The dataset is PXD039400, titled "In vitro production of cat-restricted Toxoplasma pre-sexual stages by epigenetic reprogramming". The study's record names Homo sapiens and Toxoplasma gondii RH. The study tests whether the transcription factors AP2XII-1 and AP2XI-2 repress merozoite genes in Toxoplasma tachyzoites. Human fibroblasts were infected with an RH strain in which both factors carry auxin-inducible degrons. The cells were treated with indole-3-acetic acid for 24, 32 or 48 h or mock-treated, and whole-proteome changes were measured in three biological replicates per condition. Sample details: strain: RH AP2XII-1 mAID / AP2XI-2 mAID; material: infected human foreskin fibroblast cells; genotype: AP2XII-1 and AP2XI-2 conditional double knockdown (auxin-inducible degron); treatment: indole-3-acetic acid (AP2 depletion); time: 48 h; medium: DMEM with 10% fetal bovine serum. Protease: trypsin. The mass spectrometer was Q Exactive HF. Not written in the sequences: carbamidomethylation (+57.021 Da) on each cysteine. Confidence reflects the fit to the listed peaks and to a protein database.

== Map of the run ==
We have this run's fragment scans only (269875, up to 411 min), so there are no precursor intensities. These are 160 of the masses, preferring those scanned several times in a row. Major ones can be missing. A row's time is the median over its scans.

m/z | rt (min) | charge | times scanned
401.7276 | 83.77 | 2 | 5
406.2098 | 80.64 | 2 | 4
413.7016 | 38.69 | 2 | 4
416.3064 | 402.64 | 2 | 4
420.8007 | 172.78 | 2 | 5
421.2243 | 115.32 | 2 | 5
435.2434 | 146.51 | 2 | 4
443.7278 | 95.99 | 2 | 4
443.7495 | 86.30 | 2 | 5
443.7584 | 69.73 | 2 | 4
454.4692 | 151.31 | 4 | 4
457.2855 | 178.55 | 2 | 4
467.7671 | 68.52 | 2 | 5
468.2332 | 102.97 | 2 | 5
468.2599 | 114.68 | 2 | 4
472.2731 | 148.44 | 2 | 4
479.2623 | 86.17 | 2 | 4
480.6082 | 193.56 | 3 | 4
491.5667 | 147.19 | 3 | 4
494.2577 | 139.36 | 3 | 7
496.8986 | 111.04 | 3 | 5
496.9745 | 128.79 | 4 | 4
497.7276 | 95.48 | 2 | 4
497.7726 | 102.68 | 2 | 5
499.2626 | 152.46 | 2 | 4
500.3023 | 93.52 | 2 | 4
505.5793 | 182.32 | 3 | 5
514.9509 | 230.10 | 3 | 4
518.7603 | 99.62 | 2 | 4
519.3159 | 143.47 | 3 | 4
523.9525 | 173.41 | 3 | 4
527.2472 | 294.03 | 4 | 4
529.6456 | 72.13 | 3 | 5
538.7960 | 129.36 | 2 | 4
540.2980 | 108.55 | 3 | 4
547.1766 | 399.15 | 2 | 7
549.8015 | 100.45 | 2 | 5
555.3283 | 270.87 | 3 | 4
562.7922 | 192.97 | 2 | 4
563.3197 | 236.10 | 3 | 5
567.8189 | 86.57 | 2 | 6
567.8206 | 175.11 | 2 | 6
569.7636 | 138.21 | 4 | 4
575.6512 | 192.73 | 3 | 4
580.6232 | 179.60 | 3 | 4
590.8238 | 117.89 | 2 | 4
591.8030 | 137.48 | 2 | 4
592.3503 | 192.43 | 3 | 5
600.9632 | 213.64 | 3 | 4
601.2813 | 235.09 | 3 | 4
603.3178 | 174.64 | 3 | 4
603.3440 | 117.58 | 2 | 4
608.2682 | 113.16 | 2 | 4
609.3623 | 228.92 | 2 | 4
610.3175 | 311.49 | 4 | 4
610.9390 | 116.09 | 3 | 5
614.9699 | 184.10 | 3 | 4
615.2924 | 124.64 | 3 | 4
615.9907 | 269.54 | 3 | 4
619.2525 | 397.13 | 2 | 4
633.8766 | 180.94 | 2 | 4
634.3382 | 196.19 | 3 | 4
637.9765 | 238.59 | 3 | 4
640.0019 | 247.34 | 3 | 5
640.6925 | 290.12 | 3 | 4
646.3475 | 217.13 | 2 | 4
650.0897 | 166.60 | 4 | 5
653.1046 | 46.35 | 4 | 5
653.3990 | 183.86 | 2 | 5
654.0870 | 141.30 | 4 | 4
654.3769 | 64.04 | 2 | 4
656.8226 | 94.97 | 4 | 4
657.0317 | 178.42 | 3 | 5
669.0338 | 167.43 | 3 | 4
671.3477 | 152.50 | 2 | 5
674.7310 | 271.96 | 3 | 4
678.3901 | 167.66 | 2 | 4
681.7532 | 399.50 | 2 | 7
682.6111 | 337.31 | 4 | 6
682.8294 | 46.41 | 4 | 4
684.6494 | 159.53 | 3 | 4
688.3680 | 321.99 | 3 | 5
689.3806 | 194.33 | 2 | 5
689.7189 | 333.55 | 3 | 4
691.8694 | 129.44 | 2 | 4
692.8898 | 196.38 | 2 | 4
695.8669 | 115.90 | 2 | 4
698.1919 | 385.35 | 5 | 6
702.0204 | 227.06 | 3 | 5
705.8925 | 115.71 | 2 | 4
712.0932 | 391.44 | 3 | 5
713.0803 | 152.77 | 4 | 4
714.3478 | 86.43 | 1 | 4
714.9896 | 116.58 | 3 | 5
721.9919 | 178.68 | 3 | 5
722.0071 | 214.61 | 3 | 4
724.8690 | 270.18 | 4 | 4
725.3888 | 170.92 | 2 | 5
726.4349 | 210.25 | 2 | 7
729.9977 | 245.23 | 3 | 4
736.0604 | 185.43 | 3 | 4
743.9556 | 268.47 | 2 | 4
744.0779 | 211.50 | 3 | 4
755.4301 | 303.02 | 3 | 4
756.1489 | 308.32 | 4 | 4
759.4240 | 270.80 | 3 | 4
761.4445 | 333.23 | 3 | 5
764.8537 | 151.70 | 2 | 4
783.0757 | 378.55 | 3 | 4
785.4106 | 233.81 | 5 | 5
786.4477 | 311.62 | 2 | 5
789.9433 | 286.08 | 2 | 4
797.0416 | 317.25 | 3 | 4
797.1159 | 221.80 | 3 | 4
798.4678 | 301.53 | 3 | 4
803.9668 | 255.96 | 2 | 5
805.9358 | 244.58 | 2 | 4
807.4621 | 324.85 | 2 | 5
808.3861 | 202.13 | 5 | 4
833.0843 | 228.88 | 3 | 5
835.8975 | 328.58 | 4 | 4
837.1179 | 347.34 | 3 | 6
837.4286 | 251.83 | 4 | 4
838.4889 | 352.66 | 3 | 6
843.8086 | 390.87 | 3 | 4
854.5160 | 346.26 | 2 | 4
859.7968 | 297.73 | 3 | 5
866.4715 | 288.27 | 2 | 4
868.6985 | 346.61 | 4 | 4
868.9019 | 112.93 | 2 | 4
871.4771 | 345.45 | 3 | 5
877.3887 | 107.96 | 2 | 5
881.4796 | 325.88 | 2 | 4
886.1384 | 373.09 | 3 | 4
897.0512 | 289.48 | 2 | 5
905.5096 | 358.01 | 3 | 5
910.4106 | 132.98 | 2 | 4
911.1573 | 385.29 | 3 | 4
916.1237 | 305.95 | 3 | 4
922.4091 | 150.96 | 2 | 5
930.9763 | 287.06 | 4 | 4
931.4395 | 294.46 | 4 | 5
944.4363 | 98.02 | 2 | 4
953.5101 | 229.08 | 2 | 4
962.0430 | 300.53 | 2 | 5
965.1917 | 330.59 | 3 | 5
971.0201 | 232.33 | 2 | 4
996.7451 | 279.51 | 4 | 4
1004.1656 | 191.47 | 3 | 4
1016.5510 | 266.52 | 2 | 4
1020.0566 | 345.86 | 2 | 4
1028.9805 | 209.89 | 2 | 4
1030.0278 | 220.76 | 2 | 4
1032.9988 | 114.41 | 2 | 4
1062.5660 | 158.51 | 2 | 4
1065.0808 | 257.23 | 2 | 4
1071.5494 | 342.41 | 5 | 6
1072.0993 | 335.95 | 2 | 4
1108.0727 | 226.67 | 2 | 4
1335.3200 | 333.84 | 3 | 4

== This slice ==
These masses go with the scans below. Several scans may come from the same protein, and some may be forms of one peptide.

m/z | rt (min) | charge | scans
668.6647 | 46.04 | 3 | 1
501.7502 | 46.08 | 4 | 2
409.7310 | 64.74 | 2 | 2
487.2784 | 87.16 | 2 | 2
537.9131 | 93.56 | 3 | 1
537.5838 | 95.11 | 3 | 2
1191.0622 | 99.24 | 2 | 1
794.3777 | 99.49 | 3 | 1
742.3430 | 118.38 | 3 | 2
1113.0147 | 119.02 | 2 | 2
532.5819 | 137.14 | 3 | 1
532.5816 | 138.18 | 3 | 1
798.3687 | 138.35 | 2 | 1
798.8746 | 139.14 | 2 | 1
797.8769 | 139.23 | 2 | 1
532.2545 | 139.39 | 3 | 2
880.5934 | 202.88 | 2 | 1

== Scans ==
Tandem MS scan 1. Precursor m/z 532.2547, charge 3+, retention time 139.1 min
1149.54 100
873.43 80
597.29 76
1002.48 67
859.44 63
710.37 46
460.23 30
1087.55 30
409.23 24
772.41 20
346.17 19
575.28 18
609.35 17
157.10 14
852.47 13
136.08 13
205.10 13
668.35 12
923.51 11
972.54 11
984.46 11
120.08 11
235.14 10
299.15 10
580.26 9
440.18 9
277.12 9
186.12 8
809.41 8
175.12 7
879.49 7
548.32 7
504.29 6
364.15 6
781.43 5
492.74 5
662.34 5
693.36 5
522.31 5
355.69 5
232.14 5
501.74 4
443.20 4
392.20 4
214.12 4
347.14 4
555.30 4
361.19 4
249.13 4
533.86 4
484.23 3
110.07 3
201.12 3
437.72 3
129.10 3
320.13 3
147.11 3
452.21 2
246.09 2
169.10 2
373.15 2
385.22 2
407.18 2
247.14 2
Sequences that fit:
1) TMNVFEYIHNGGGR - 99%
From: Hyaluronan/mRNA-binding family protein (BN1205_058780, A0A0F7UUM4, Toxoplasma gondii)
Matched peaks: {"Imm-H": 110.07, "Imm-F": 120.08, "Imm-Y": 136.08, "y1": 175.12, "internal-NV-28": 186.12, "a2": 205.10, "internal-NV": 214.12, "y2": 232.14, "internal-MN": 246.09, "internal-VF": 247.14, "internal-FE-28": 249.13, "internal-FE": 277.12, "y6^2+": 299.15, "b3": 347.14, "y7^2+": 355.69, "internal-NVF": 361.19, "internal-FEY": 440.18, "y5-17": 443.20, "y5": 460.23, "y9-18^2+": 492.74, "y9^2+": 501.74, "y10^2+": 575.28, "y6-17": 580.26, "y6": 597.29, "y7": 710.37, "y8": 873.43, "y9-18": 984.46, "y9": 1002.48, "y10": 1149.54}

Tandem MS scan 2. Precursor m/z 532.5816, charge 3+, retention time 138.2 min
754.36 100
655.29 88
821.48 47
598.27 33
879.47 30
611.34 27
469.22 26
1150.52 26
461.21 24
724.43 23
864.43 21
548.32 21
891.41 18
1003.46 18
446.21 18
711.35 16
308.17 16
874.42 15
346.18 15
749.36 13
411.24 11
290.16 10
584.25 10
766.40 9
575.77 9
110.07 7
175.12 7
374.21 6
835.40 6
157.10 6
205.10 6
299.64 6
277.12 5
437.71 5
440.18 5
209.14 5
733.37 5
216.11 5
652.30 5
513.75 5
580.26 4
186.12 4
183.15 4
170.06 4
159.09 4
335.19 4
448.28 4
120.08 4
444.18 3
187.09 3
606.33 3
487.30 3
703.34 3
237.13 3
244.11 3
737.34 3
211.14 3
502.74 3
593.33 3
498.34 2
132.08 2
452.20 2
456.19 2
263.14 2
Compared with scan 1, this peptide measures about 0.98 Da heavier. The peaks in common include that scan's y1. Shifted by that mass, divided by the ion's charge: that scan's y5 to 461.21, y6 to 598.27, y6^2+ to 299.64, y7 to 711.35, y8 to 874.42.
Sequences that fit:
1) TMNVFEYIHN(+0.98)GGGR - 99%
From: Hyaluronan/mRNA-binding family protein (BN1205_058780, A0A0F7UUM4, Toxoplasma gondii)
Matched peaks: {"Imm-H": 110.07, "Imm-F": 120.08, "y1": 175.12, "a2": 205.10, "y6^2+": 299.64, "y4": 346.18, "y8^2+": 437.71, "internal-FEY": 440.18, "y5-17": 444.18, "b4": 446.21, "y5": 461.21, "y10^2+": 575.77, "y6": 598.27, "y7": 711.35, "y8": 874.42, "y9": 1003.46, "y10": 1150.52}

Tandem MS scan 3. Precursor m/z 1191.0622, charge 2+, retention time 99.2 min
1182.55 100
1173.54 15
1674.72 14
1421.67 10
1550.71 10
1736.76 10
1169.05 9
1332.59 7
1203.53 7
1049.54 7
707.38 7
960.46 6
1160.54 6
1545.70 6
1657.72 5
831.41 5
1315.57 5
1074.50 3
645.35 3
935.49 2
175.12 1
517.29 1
Sequences that fit:
1) RNFVQGEENEENVEQTFGVR - 99%
From: Hyaluronan/mRNA-binding family protein (BN1205_058780, A0A0F7UUM4, Toxoplasma gondii)
Matched peaks: {"y1": 175.12, "b4": 517.29, "b5": 645.35, "y6": 707.38, "b7": 831.41, "y8": 935.49, "b8": 960.46, "y9": 1049.54, "b9": 1074.50, "precursor-17^2+": 1182.55, "b10": 1203.53, "b11-17": 1315.57, "b11": 1332.59, "y12": 1421.67, "b13": 1545.70, "y13": 1550.71, "b14-17": 1657.72, "b14": 1674.72, "y15": 1736.76}

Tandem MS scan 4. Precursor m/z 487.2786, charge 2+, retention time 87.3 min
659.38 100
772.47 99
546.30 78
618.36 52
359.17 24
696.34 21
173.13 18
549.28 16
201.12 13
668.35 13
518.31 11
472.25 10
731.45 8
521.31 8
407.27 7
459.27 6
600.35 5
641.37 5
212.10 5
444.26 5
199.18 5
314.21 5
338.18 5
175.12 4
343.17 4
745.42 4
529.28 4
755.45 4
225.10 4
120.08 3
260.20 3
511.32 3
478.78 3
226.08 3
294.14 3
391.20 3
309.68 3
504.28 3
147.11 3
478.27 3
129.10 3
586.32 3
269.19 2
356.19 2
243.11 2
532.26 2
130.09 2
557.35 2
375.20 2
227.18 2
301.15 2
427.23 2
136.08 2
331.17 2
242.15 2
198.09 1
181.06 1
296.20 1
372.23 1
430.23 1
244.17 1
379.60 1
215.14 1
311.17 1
Sequences that fit:
1) QNLPNFIK - 99%
From: Hyaluronan/mRNA-binding family protein (BN1205_058780, A0A0F7UUM4, Toxoplasma gondii)
Matched peaks: {"Imm-F": 120.08, "y1-18": 129.10, "y1-17": 130.09, "y1": 147.11, "b2-18": 225.10, "b2-17": 226.08, "b2": 243.11, "y2": 260.20, "y5^2+": 309.68, "b3-18": 338.18, "b3": 356.19, "internal-PNF": 359.17, "internal-NFI": 375.20, "y3": 407.27, "internal-LPNF": 472.25, "precursor-18^2+": 478.27, "y4-17": 504.28, "y4": 521.31, "b5-18": 549.28, "y5": 618.36, "b6-18": 696.34, "y6": 731.45}
Further peaks fit a co-eluting peptide: SLLLSVNAR (2+), giving y1 175.12, b2 201.12, b3 314.21, y4 459.27, y5 546.30, y6 659.38, y7 772.47

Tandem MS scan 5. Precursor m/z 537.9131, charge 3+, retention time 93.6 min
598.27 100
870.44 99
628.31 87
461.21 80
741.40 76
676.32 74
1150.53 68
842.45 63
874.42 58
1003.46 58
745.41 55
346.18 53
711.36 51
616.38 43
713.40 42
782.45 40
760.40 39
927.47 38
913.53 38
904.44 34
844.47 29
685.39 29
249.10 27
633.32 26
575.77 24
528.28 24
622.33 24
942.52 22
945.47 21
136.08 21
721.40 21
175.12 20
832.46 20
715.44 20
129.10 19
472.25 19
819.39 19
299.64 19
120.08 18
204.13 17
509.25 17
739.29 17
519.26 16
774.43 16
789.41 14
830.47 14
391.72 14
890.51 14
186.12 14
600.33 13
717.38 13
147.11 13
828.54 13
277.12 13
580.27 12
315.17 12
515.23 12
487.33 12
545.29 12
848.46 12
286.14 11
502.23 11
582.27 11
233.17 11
Against scan 2, this peptide measures about 15.99 Da heavier. Shared peaks include that scan's y5, y6, y6^2+, y7, y8, y9, y10 and y10^2+.
Sequences that fit:
1) TM(+15.99)NVFEYIHN(+0.98)GGGR - 99%
From: Hyaluronan/mRNA-binding family protein (BN1205_058780, A0A0F7UUM4, Toxoplasma gondii)
Matched peaks: {"Imm-F": 120.08, "Imm-Y": 136.08, "y1": 175.12, "y6^2+": 299.64, "y4": 346.18, "y5": 461.21, "y9^2+": 502.23, "y10^2+": 575.77, "y6": 598.27, "y7": 711.36, "y8": 874.42, "y9": 1003.46, "y10": 1150.53}

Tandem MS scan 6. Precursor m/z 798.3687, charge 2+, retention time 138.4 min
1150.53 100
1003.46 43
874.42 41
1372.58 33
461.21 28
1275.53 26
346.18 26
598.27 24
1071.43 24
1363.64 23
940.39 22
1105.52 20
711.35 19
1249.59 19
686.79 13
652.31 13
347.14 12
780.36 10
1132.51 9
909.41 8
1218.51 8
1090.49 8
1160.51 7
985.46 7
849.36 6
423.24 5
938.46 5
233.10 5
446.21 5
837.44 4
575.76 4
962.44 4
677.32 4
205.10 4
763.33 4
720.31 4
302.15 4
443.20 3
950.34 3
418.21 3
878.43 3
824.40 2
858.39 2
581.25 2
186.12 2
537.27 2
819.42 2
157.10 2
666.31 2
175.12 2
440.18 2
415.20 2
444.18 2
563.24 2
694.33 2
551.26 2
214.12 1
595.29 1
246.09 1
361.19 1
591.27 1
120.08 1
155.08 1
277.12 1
Same neutral mass as scan 2, at another charge and at about the same time. The peaks in common include that scan's y4, y5, y6, y7, y8, y9, y10 and y10^2+.
Sequences that fit:
1) TMNVFEYIHN(+0.98)GGGR - 99%
From: Hyaluronan/mRNA-binding family protein (BN1205_058780, A0A0F7UUM4, Toxoplasma gondii)
Matched peaks: {"Imm-F": 120.08, "y1": 175.12, "internal-NV-28": 186.12, "a2": 205.10, "internal-NV": 214.12, "b2": 233.10, "internal-MN": 246.09, "internal-FE": 277.12, "y4": 346.18, "b3": 347.14, "internal-NVF": 361.19, "a4": 418.21, "internal-FEY": 440.18, "b4": 446.21, "y5": 461.21, "y10^2+": 575.76, "y6-17": 581.25, "y6": 598.27, "y7-17": 694.33, "y7": 711.35, "y8": 874.42, "y9-18": 985.46, "y9": 1003.46, "y10": 1150.53, "y11": 1249.59, "y12": 1363.64}

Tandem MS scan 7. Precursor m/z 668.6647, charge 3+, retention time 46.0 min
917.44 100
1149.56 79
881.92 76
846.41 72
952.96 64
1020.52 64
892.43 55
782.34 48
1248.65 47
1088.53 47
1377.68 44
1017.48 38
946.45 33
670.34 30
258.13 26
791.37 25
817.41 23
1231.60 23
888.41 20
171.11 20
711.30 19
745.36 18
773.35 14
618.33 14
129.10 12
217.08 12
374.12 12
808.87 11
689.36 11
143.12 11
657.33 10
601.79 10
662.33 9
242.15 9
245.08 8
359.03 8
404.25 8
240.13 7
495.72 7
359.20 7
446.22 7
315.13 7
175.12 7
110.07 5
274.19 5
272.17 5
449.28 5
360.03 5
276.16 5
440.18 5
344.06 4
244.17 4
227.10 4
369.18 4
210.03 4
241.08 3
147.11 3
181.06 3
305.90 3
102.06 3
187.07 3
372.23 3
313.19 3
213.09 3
Sequences that fit:
1) VAAAGEQEVEKTEEEKEK - 99%
From: Hyaluronan/mRNA-binding family protein (BN1205_058780, A0A0F7UUM4, Toxoplasma gondii)
Matched peaks: {"Imm-E": 102.06, "y1-18": 129.10, "a2": 143.12, "y1": 147.11, "b2": 171.11, "internal-GE": 187.07, "b3": 242.15, "y2": 276.16, "b4": 313.19, "internal-GEQ": 315.13, "internal-EKT": 359.20, "y3": 404.25, "y5": 662.33, "y6-18": 773.35, "y6": 791.37, "y13-18^2+": 808.87, "y14^2+": 846.41, "y15^2+": 881.92, "y7": 892.43, "y16^2+": 917.44, "y17^2+": 952.96, "y8": 1020.52, "y9": 1149.56, "y10-17": 1231.60, "y10": 1248.65, "y11": 1377.68}

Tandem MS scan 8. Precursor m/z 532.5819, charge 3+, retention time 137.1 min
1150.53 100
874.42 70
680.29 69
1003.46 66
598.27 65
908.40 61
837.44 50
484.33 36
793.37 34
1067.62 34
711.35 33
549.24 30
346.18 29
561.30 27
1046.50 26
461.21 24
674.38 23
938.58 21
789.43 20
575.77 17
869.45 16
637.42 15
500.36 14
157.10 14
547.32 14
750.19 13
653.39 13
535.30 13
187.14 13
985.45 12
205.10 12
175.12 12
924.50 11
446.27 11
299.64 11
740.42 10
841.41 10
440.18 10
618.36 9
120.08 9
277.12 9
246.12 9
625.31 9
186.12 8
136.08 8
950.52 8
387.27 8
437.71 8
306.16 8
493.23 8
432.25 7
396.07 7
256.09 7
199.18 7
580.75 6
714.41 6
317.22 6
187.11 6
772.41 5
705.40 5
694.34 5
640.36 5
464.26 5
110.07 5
The same precursor as scan 2. The peaks in common include that scan's y6, y6^2+, y7, y8, y8^2+, y9, y10 and y10^2+.
Sequences that fit:
1) TMNVFEYIHN(+0.98)GGGR - 99%
From: Hyaluronan/mRNA-binding family protein (BN1205_058780, A0A0F7UUM4, Toxoplasma gondii)
Matched peaks: {"Imm-H": 110.07, "Imm-F": 120.08, "Imm-Y": 136.08, "y1": 175.12, "a2": 205.10, "internal-FE": 277.12, "y6^2+": 299.64, "y4": 346.18, "y8^2+": 437.71, "internal-FEY": 440.18, "y5": 461.21, "y9-18^2+": 493.23, "y10^2+": 575.77, "y6": 598.27, "y11^2+": 625.31, "y7": 711.35, "y8": 874.42, "y9-18": 985.45, "y9": 1003.46, "y10": 1150.53}

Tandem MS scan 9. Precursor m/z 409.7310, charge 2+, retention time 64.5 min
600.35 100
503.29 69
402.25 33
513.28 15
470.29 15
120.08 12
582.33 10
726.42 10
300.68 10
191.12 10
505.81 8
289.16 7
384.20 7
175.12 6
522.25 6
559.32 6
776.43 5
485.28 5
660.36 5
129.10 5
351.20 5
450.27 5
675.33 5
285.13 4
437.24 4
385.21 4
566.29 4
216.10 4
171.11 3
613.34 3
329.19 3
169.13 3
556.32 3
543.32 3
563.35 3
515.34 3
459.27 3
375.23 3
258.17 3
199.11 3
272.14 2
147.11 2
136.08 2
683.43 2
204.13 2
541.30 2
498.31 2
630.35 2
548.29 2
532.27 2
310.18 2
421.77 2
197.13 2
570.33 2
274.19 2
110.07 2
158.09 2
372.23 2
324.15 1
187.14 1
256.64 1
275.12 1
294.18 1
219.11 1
Sequences that fit:
1) AFPTLGGR - 99%
From: Hyaluronan/mRNA-binding family protein (BN1205_058780, A0A0F7UUM4, Toxoplasma gondii)
Matched peaks: {"Imm-F": 120.08, "y1-17": 158.09, "internal-LG": 171.11, "y1": 175.12, "a2": 191.12, "internal-PT": 199.11, "b2": 219.11, "y3-17": 272.14, "y3": 289.16, "y6^2+": 300.68, "y4": 402.25, "y5-18": 485.28, "y5": 503.29, "y6-18": 582.33, "y6": 600.35}

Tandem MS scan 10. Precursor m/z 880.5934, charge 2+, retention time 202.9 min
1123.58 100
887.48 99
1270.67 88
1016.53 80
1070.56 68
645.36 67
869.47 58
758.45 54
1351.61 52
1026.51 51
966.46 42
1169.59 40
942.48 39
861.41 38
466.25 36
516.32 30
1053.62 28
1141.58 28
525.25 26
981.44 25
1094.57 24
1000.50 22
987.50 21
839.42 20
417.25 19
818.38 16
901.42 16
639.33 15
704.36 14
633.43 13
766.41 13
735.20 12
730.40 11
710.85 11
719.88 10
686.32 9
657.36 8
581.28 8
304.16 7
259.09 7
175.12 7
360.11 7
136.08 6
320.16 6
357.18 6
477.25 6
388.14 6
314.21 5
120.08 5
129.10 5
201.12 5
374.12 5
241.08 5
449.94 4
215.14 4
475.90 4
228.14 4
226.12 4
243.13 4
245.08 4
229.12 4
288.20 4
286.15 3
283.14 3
Sequences that fit: unassigned

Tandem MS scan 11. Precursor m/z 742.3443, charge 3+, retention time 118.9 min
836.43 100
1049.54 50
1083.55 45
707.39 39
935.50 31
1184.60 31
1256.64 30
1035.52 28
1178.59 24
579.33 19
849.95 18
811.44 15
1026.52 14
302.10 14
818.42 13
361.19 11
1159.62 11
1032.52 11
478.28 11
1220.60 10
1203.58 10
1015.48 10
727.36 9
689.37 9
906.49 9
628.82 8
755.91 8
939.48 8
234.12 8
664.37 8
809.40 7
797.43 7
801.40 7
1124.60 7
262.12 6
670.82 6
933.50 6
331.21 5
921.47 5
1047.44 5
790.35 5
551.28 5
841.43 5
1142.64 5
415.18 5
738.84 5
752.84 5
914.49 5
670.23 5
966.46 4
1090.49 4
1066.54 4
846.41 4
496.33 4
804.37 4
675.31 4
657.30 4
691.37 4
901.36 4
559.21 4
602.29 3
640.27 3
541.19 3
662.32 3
Against scan 3, the neutral mass is about 156.10 Da lighter. The peaks in common include that scan's y6, y8 and y9. Moved by the same mass: that scan's b4 to 361.19 (b3 here), b7 to 675.31 (b6 here), b10 to 1047.44 (b9 here).
Sequences that fit:
1) NFVQGEENEENVEQTFGVR - 99%
From: Hyaluronan/mRNA-binding family protein (BN1205_058780, A0A0F7UUM4, Toxoplasma gondii)
Matched peaks: {"a2": 234.12, "b2": 262.12, "y3": 331.21, "b3": 361.19, "y4": 478.28, "y5": 579.33, "b6-18": 657.30, "b6": 675.31, "y6": 707.39, "y7-18": 818.42, "y7": 836.43, "y8": 935.50, "b9": 1047.44, "y9": 1049.54, "y10": 1178.59}

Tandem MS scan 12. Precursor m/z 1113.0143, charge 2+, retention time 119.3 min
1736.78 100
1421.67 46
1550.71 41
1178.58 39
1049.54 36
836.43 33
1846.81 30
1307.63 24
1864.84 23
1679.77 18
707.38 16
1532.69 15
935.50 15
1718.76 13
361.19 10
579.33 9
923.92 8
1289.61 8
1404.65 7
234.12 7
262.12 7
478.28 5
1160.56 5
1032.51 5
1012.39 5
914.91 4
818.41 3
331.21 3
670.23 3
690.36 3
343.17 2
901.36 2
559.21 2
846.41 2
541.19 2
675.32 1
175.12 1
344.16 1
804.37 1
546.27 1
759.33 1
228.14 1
The same neutral mass as scan 11, in a different charge state and at about the same time. The peaks in common include that scan's y3, y4, y5, y6, y7, y8, y9 and y10.
Sequences that fit:
1) NFVQGEENEENVEQTFGVR - 99%
From: Hyaluronan/mRNA-binding family protein (BN1205_058780, A0A0F7UUM4, Toxoplasma gondii)
Matched peaks: {"y1": 175.12, "internal-VQ": 228.14, "a2": 234.12, "b2": 262.12, "y3": 331.21, "b3-18": 343.17, "b3-17": 344.16, "b3": 361.19, "y4": 478.28, "b5": 546.27, "y5": 579.33, "b6": 675.32, "y6-17": 690.36, "y6": 707.38, "y7": 836.43, "b8-17": 901.36, "y16-18^2+": 923.92, "y8": 935.50, "y9-17": 1032.51, "y9": 1049.54, "y10": 1178.58, "y11-18": 1289.61, "y11": 1307.63, "y12-17": 1404.65, "y12": 1421.67, "y13-18": 1532.69, "y13": 1550.71, "y14": 1679.77, "y15-18": 1718.76, "y15": 1736.78, "y16": 1864.84}

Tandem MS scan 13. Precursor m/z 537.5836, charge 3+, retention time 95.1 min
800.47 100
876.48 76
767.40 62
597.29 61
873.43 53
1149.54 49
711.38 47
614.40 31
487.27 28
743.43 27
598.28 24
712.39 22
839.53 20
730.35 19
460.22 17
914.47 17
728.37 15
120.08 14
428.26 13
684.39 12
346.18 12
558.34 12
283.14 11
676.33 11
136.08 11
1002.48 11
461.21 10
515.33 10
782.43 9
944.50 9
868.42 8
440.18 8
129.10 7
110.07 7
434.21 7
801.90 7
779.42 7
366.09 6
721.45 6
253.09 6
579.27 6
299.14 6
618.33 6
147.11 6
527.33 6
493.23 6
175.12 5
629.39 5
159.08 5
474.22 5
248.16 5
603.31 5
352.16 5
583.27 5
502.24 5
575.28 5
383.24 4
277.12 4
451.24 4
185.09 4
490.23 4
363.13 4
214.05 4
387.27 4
Relative to scan 5, the neutral mass is about 0.99 Da lighter. The peaks in common include that scan's y1 and y4. Moved by the same mass, divided by the ion's charge: scan 5's y5 to 460.22, y6 to 597.29, y6^2+ to 299.14, y8 to 873.43, y9 to 1002.48.
Sequences that fit:
1) TM(+15.99)NVFEYIHNGGGR - 99%
From: Hyaluronan/mRNA-binding family protein (BN1205_058780, A0A0F7UUM4, Toxoplasma gondii)
Matched peaks: {"Imm-H": 110.07, "Imm-F": 120.08, "Imm-Y": 136.08, "y1": 175.12, "b2-64": 185.09, "y6^2+": 299.14, "y4": 346.18, "b3": 363.13, "internal-FEY": 440.18, "y5": 460.22, "internal-NVFE": 490.23, "y9-17^2+": 493.23, "y10^2+": 575.28, "y6": 597.29, "y8": 873.43, "y9": 1002.48, "y10": 1149.54}

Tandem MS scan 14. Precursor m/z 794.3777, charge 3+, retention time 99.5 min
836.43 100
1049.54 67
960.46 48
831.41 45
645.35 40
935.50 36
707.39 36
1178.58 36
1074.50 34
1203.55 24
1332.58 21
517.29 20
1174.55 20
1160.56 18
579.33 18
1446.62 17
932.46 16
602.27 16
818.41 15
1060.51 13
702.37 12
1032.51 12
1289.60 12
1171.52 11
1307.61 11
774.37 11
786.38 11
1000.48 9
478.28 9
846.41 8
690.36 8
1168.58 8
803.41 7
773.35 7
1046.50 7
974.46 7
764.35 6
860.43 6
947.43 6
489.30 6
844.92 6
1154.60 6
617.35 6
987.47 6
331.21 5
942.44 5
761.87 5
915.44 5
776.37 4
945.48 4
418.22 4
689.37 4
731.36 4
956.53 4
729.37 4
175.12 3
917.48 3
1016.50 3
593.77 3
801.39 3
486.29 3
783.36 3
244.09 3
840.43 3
Same neutral mass as scan 3, at another charge and at about the same time. Shared peaks include that scan's b8, b9, b10, b11, y1, y6, y8 and y9.
Sequences that fit:
1) RNFVQGEENEENVEQTFGVR - 99%
From: Hyaluronan/mRNA-binding family protein (BN1205_058780, A0A0F7UUM4, Toxoplasma gondii)
Matched peaks: {"y1": 175.12, "internal-EN": 244.09, "y3": 331.21, "b3": 418.22, "y4": 478.28, "a4": 489.30, "b4": 517.29, "y5": 579.33, "b10-17^2+": 593.77, "b10^2+": 602.27, "b5": 645.35, "y6-18": 689.37, "y6-17": 690.36, "b6": 702.37, "y6": 707.39, "b13-18^2+": 764.35, "b13^2+": 773.35, "y7-18": 818.41, "b7": 831.41, "y7": 836.43, "y8-18": 917.48, "a8": 932.46, "y8": 935.50, "b8": 960.46, "y9-17": 1032.51, "a9": 1046.50, "y9": 1049.54, "b9": 1074.50, "y10-18": 1160.56, "y10": 1178.58, "b10": 1203.55, "y11-18": 1289.60, "b11": 1332.58, "b12": 1446.62}

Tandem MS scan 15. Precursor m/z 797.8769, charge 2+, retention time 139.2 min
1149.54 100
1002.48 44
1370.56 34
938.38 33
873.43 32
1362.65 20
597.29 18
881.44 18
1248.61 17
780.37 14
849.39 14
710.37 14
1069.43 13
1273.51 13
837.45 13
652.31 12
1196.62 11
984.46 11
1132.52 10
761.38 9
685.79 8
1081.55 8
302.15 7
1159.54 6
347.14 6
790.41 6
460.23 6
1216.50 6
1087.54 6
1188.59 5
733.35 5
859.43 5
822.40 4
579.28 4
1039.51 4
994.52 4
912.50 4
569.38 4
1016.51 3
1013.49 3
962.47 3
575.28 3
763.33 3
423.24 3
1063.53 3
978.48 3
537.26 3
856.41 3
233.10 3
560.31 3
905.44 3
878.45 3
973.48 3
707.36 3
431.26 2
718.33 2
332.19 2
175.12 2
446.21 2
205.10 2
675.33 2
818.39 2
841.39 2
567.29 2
The same neutral mass as scan 1, at another charge and at about the same time. Shared peaks include that scan's y1, y5, y6, y7, y8, y9, y10 and y10^2+.
Sequences that fit:
1) TMNVFEYIHNGGGR - 99%
From: Hyaluronan/mRNA-binding family protein (BN1205_058780, A0A0F7UUM4, Toxoplasma gondii)
Matched peaks: {"y1": 175.12, "a2": 205.10, "b2": 233.10, "b3": 347.14, "b4": 446.21, "y5": 460.23, "y10^2+": 575.28, "y6": 597.29, "y7": 710.37, "y8-17": 856.41, "y8": 873.43, "y9-18": 984.46, "y9": 1002.48, "y10-17": 1132.52, "y10": 1149.54, "y11": 1248.61, "y12": 1362.65}

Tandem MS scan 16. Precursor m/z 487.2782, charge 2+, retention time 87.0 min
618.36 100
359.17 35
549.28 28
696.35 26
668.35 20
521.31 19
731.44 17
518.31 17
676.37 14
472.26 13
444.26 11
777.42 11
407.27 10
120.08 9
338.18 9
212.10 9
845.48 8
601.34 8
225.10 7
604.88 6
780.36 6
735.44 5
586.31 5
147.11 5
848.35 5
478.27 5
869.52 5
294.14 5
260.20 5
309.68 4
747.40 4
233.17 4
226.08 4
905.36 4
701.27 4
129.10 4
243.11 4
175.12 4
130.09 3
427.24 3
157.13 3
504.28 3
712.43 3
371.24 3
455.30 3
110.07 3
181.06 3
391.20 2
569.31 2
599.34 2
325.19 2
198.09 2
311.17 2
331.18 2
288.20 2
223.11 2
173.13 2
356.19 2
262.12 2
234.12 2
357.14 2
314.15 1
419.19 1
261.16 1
The same precursor as scan 4 and at about the same time. The peaks in common include scan 4's b3, y1, y2, y3, y4, y5, y5^2+ and y6.
Sequences that fit:
1) QNLPNFIK - 99%
From: Hyaluronan/mRNA-binding family protein (BN1205_058780, A0A0F7UUM4, Toxoplasma gondii)
Matched peaks: {"Imm-F": 120.08, "y1-18": 129.10, "y1-17": 130.09, "y1": 147.11, "internal-PN": 212.10, "b2-18": 225.10, "b2-17": 226.08, "internal-NF-28": 234.12, "b2": 243.11, "y2": 260.20, "y4^2+": 261.16, "internal-NF": 262.12, "y5^2+": 309.68, "internal-NLP": 325.19, "b3-18": 338.18, "b3": 356.19, "internal-PNF": 359.17, "y3": 407.27, "internal-LPNF": 472.26, "precursor-18^2+": 478.27, "y4-17": 504.28, "y4": 521.31, "b5-18": 549.28, "y5-17": 601.34, "y5": 618.36, "b6-18": 696.35, "y6": 731.44, "y7": 845.48}

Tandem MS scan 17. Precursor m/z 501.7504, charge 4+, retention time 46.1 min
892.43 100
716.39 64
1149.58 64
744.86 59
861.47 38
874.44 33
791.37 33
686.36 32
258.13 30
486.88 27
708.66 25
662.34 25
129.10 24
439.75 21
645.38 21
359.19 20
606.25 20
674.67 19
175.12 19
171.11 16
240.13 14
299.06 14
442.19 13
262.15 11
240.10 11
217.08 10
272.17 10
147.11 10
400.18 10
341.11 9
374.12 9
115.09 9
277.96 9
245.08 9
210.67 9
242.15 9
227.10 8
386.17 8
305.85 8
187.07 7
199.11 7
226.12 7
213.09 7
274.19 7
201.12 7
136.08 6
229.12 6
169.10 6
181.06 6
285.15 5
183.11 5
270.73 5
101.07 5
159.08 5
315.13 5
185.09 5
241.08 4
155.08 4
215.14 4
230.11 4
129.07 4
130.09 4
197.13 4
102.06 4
Same neutral mass as scan 7, at another charge and at about the same time. The peaks in common include that scan's b2, b3, y1, y5 and y7.
Sequences that fit:
1) VAAAGEQEVEKTEEEKEK - 90%
From: Hyaluronan/mRNA-binding family protein (BN1205_058780, A0A0F7UUM4, Toxoplasma gondii)
Matched peaks: {"Imm-Q": 101.07, "Imm-E": 102.06, "y1-18": 129.10, "y1-17": 130.09, "y1": 147.11, "b2": 171.11, "b3": 242.15, "internal-GEQ": 315.13, "internal-EKT": 359.19, "y5": 662.34, "y12-17^2+": 744.86, "y7": 892.43}

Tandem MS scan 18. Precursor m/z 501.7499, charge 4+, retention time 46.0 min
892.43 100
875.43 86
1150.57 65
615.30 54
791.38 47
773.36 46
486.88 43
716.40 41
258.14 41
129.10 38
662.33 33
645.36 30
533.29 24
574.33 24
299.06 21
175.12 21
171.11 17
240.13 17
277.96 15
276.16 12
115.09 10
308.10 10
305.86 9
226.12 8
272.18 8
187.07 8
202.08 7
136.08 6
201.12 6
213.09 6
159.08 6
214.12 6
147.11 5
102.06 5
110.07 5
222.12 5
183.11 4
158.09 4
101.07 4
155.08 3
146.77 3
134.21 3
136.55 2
The same neutral mass as scan 7, in a different charge state and at about the same time. Shared peaks include that scan's b2, y1, y2, y5, y6 and y7.
Sequences that fit:
1) VAAAGEQEVEKTEEEKEK - 90%
From: Hyaluronan/mRNA-binding family protein (BN1205_058780, A0A0F7UUM4, Toxoplasma gondii)
Matched peaks: {"Imm-Q": 101.07, "Imm-E": 102.06, "y1-18": 129.10, "y1": 147.11, "b2": 171.11, "internal-AAA": 214.12, "y2": 276.16, "y4": 533.29, "y5": 662.33, "y6": 791.38, "y7": 892.43}

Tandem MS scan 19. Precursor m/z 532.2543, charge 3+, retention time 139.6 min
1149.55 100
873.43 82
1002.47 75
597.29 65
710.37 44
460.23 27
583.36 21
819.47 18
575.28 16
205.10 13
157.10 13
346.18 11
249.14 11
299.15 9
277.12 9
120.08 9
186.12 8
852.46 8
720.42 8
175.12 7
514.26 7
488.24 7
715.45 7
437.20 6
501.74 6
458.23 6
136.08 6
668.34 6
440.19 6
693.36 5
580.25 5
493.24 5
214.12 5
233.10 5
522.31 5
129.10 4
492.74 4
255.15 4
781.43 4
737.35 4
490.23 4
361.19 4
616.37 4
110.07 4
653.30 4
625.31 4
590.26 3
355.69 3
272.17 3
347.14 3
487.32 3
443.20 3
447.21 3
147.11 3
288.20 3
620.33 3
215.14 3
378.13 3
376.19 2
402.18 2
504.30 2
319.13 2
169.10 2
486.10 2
The same precursor as scan 1. Recurring here: scan 1's y6^2+, y7, y7^2+, y8, y9, y9^2+, y10 and y10^2+.
Sequences that fit:
1) TMNVFEYIHNGGGR - 99%
From: Hyaluronan/mRNA-binding family protein (BN1205_058780, A0A0F7UUM4, Toxoplasma gondii)
Matched peaks: {"Imm-H": 110.07, "Imm-F": 120.08, "Imm-Y": 136.08, "y1": 175.12, "internal-NV-28": 186.12, "a2": 205.10, "internal-NV": 214.12, "b2": 233.10, "internal-FE": 277.12, "y6^2+": 299.15, "y4": 346.18, "b3": 347.14, "y7^2+": 355.69, "internal-NVF": 361.19, "internal-VFE": 376.19, "internal-FEY": 440.19, "y5-17": 443.20, "y5": 460.23, "internal-NVFE": 490.23, "y9-18^2+": 492.74, "y9-18^2+ isotope": 493.24, "y9^2+": 501.74, "y10^2+": 575.28, "y6-17": 580.25, "y6": 597.29, "y7": 710.37, "y8": 873.43, "y9": 1002.47, "y10": 1149.55}

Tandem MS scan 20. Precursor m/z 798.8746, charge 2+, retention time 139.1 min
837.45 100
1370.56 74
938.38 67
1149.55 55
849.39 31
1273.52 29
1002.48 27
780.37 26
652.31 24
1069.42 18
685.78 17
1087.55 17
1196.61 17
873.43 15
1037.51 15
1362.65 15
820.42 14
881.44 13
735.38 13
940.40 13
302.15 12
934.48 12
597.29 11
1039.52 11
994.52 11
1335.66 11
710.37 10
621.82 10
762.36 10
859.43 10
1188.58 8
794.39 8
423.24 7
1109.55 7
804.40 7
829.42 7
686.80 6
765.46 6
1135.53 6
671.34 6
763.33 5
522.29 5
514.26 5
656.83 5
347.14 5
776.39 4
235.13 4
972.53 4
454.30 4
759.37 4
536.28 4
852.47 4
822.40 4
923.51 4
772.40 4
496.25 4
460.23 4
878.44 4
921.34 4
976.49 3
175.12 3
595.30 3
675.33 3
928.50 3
Sequences that fit:
1) TMNVFEYIHNGGGR via the M+2 peak - 90%
From: Hyaluronan/mRNA-binding family protein (BN1205_058780, A0A0F7UUM4, Toxoplasma gondii)
Matched peaks: {"y1": 175.12, "b3": 347.14, "y5": 460.23, "y6": 597.29, "y7": 710.37, "y8": 873.43, "y9": 1002.48, "b9": 1135.53, "y10": 1149.55, "y12": 1362.65}

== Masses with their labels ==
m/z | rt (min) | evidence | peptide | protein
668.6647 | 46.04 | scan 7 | VAAAGEQEVEKTEEEKEK | Hyaluronan/mRNA-binding family protein (A0A0F7UUM4)
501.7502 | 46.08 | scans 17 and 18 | VAAAGEQEVEKTEEEKEK | Hyaluronan/mRNA-binding family protein (A0A0F7UUM4)
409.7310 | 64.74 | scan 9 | AFPTLGGR | Hyaluronan/mRNA-binding family protein (A0A0F7UUM4)
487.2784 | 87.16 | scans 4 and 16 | QNLPNFIK | Hyaluronan/mRNA-binding family protein (A0A0F7UUM4)
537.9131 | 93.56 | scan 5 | TM(+15.99)NVFEYIHN(+0.98)GGGR | Hyaluronan/mRNA-binding family protein (A0A0F7UUM4)
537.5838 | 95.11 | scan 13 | TM(+15.99)NVFEYIHNGGGR | Hyaluronan/mRNA-binding family protein (A0A0F7UUM4)
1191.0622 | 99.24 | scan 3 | RNFVQGEENEENVEQTFGVR | Hyaluronan/mRNA-binding family protein (A0A0F7UUM4)
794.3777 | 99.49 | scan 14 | RNFVQGEENEENVEQTFGVR | Hyaluronan/mRNA-binding family protein (A0A0F7UUM4)
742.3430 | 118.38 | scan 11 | NFVQGEENEENVEQTFGVR | Hyaluronan/mRNA-binding family protein (A0A0F7UUM4)
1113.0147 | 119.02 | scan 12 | NFVQGEENEENVEQTFGVR | Hyaluronan/mRNA-binding family protein (A0A0F7UUM4)
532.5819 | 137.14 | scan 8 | TMNVFEYIHN(+0.98)GGGR | Hyaluronan/mRNA-binding family protein (A0A0F7UUM4)
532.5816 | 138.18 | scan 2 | TMNVFEYIHN(+0.98)GGGR | Hyaluronan/mRNA-binding family protein (A0A0F7UUM4)
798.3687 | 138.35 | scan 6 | TMNVFEYIHN(+0.98)GGGR | Hyaluronan/mRNA-binding family protein (A0A0F7UUM4)
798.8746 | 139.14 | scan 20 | TMNVFEYIHNGGGR via the M+2 peak | Hyaluronan/mRNA-binding family protein (A0A0F7UUM4)
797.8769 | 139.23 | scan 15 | TMNVFEYIHNGGGR | Hyaluronan/mRNA-binding family protein (A0A0F7UUM4)
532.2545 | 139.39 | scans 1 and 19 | TMNVFEYIHNGGGR | Hyaluronan/mRNA-binding family protein (A0A0F7UUM4)
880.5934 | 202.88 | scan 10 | unknown | -

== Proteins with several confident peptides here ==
- Scans 1, 2, 3, 4, 5, 6, 7, 8, 9, 11, 12, 13, 14, 15, 16, 17, 18, 19 and 20: 6 peptides of Hyaluronan/mRNA-binding family protein (BN1205_058780, A0A0F7UUM4, Toxoplasma gondii). These scans cover residues 120-139, 191-208, 250-257, 304-317 and 365-372 of its 372 residues.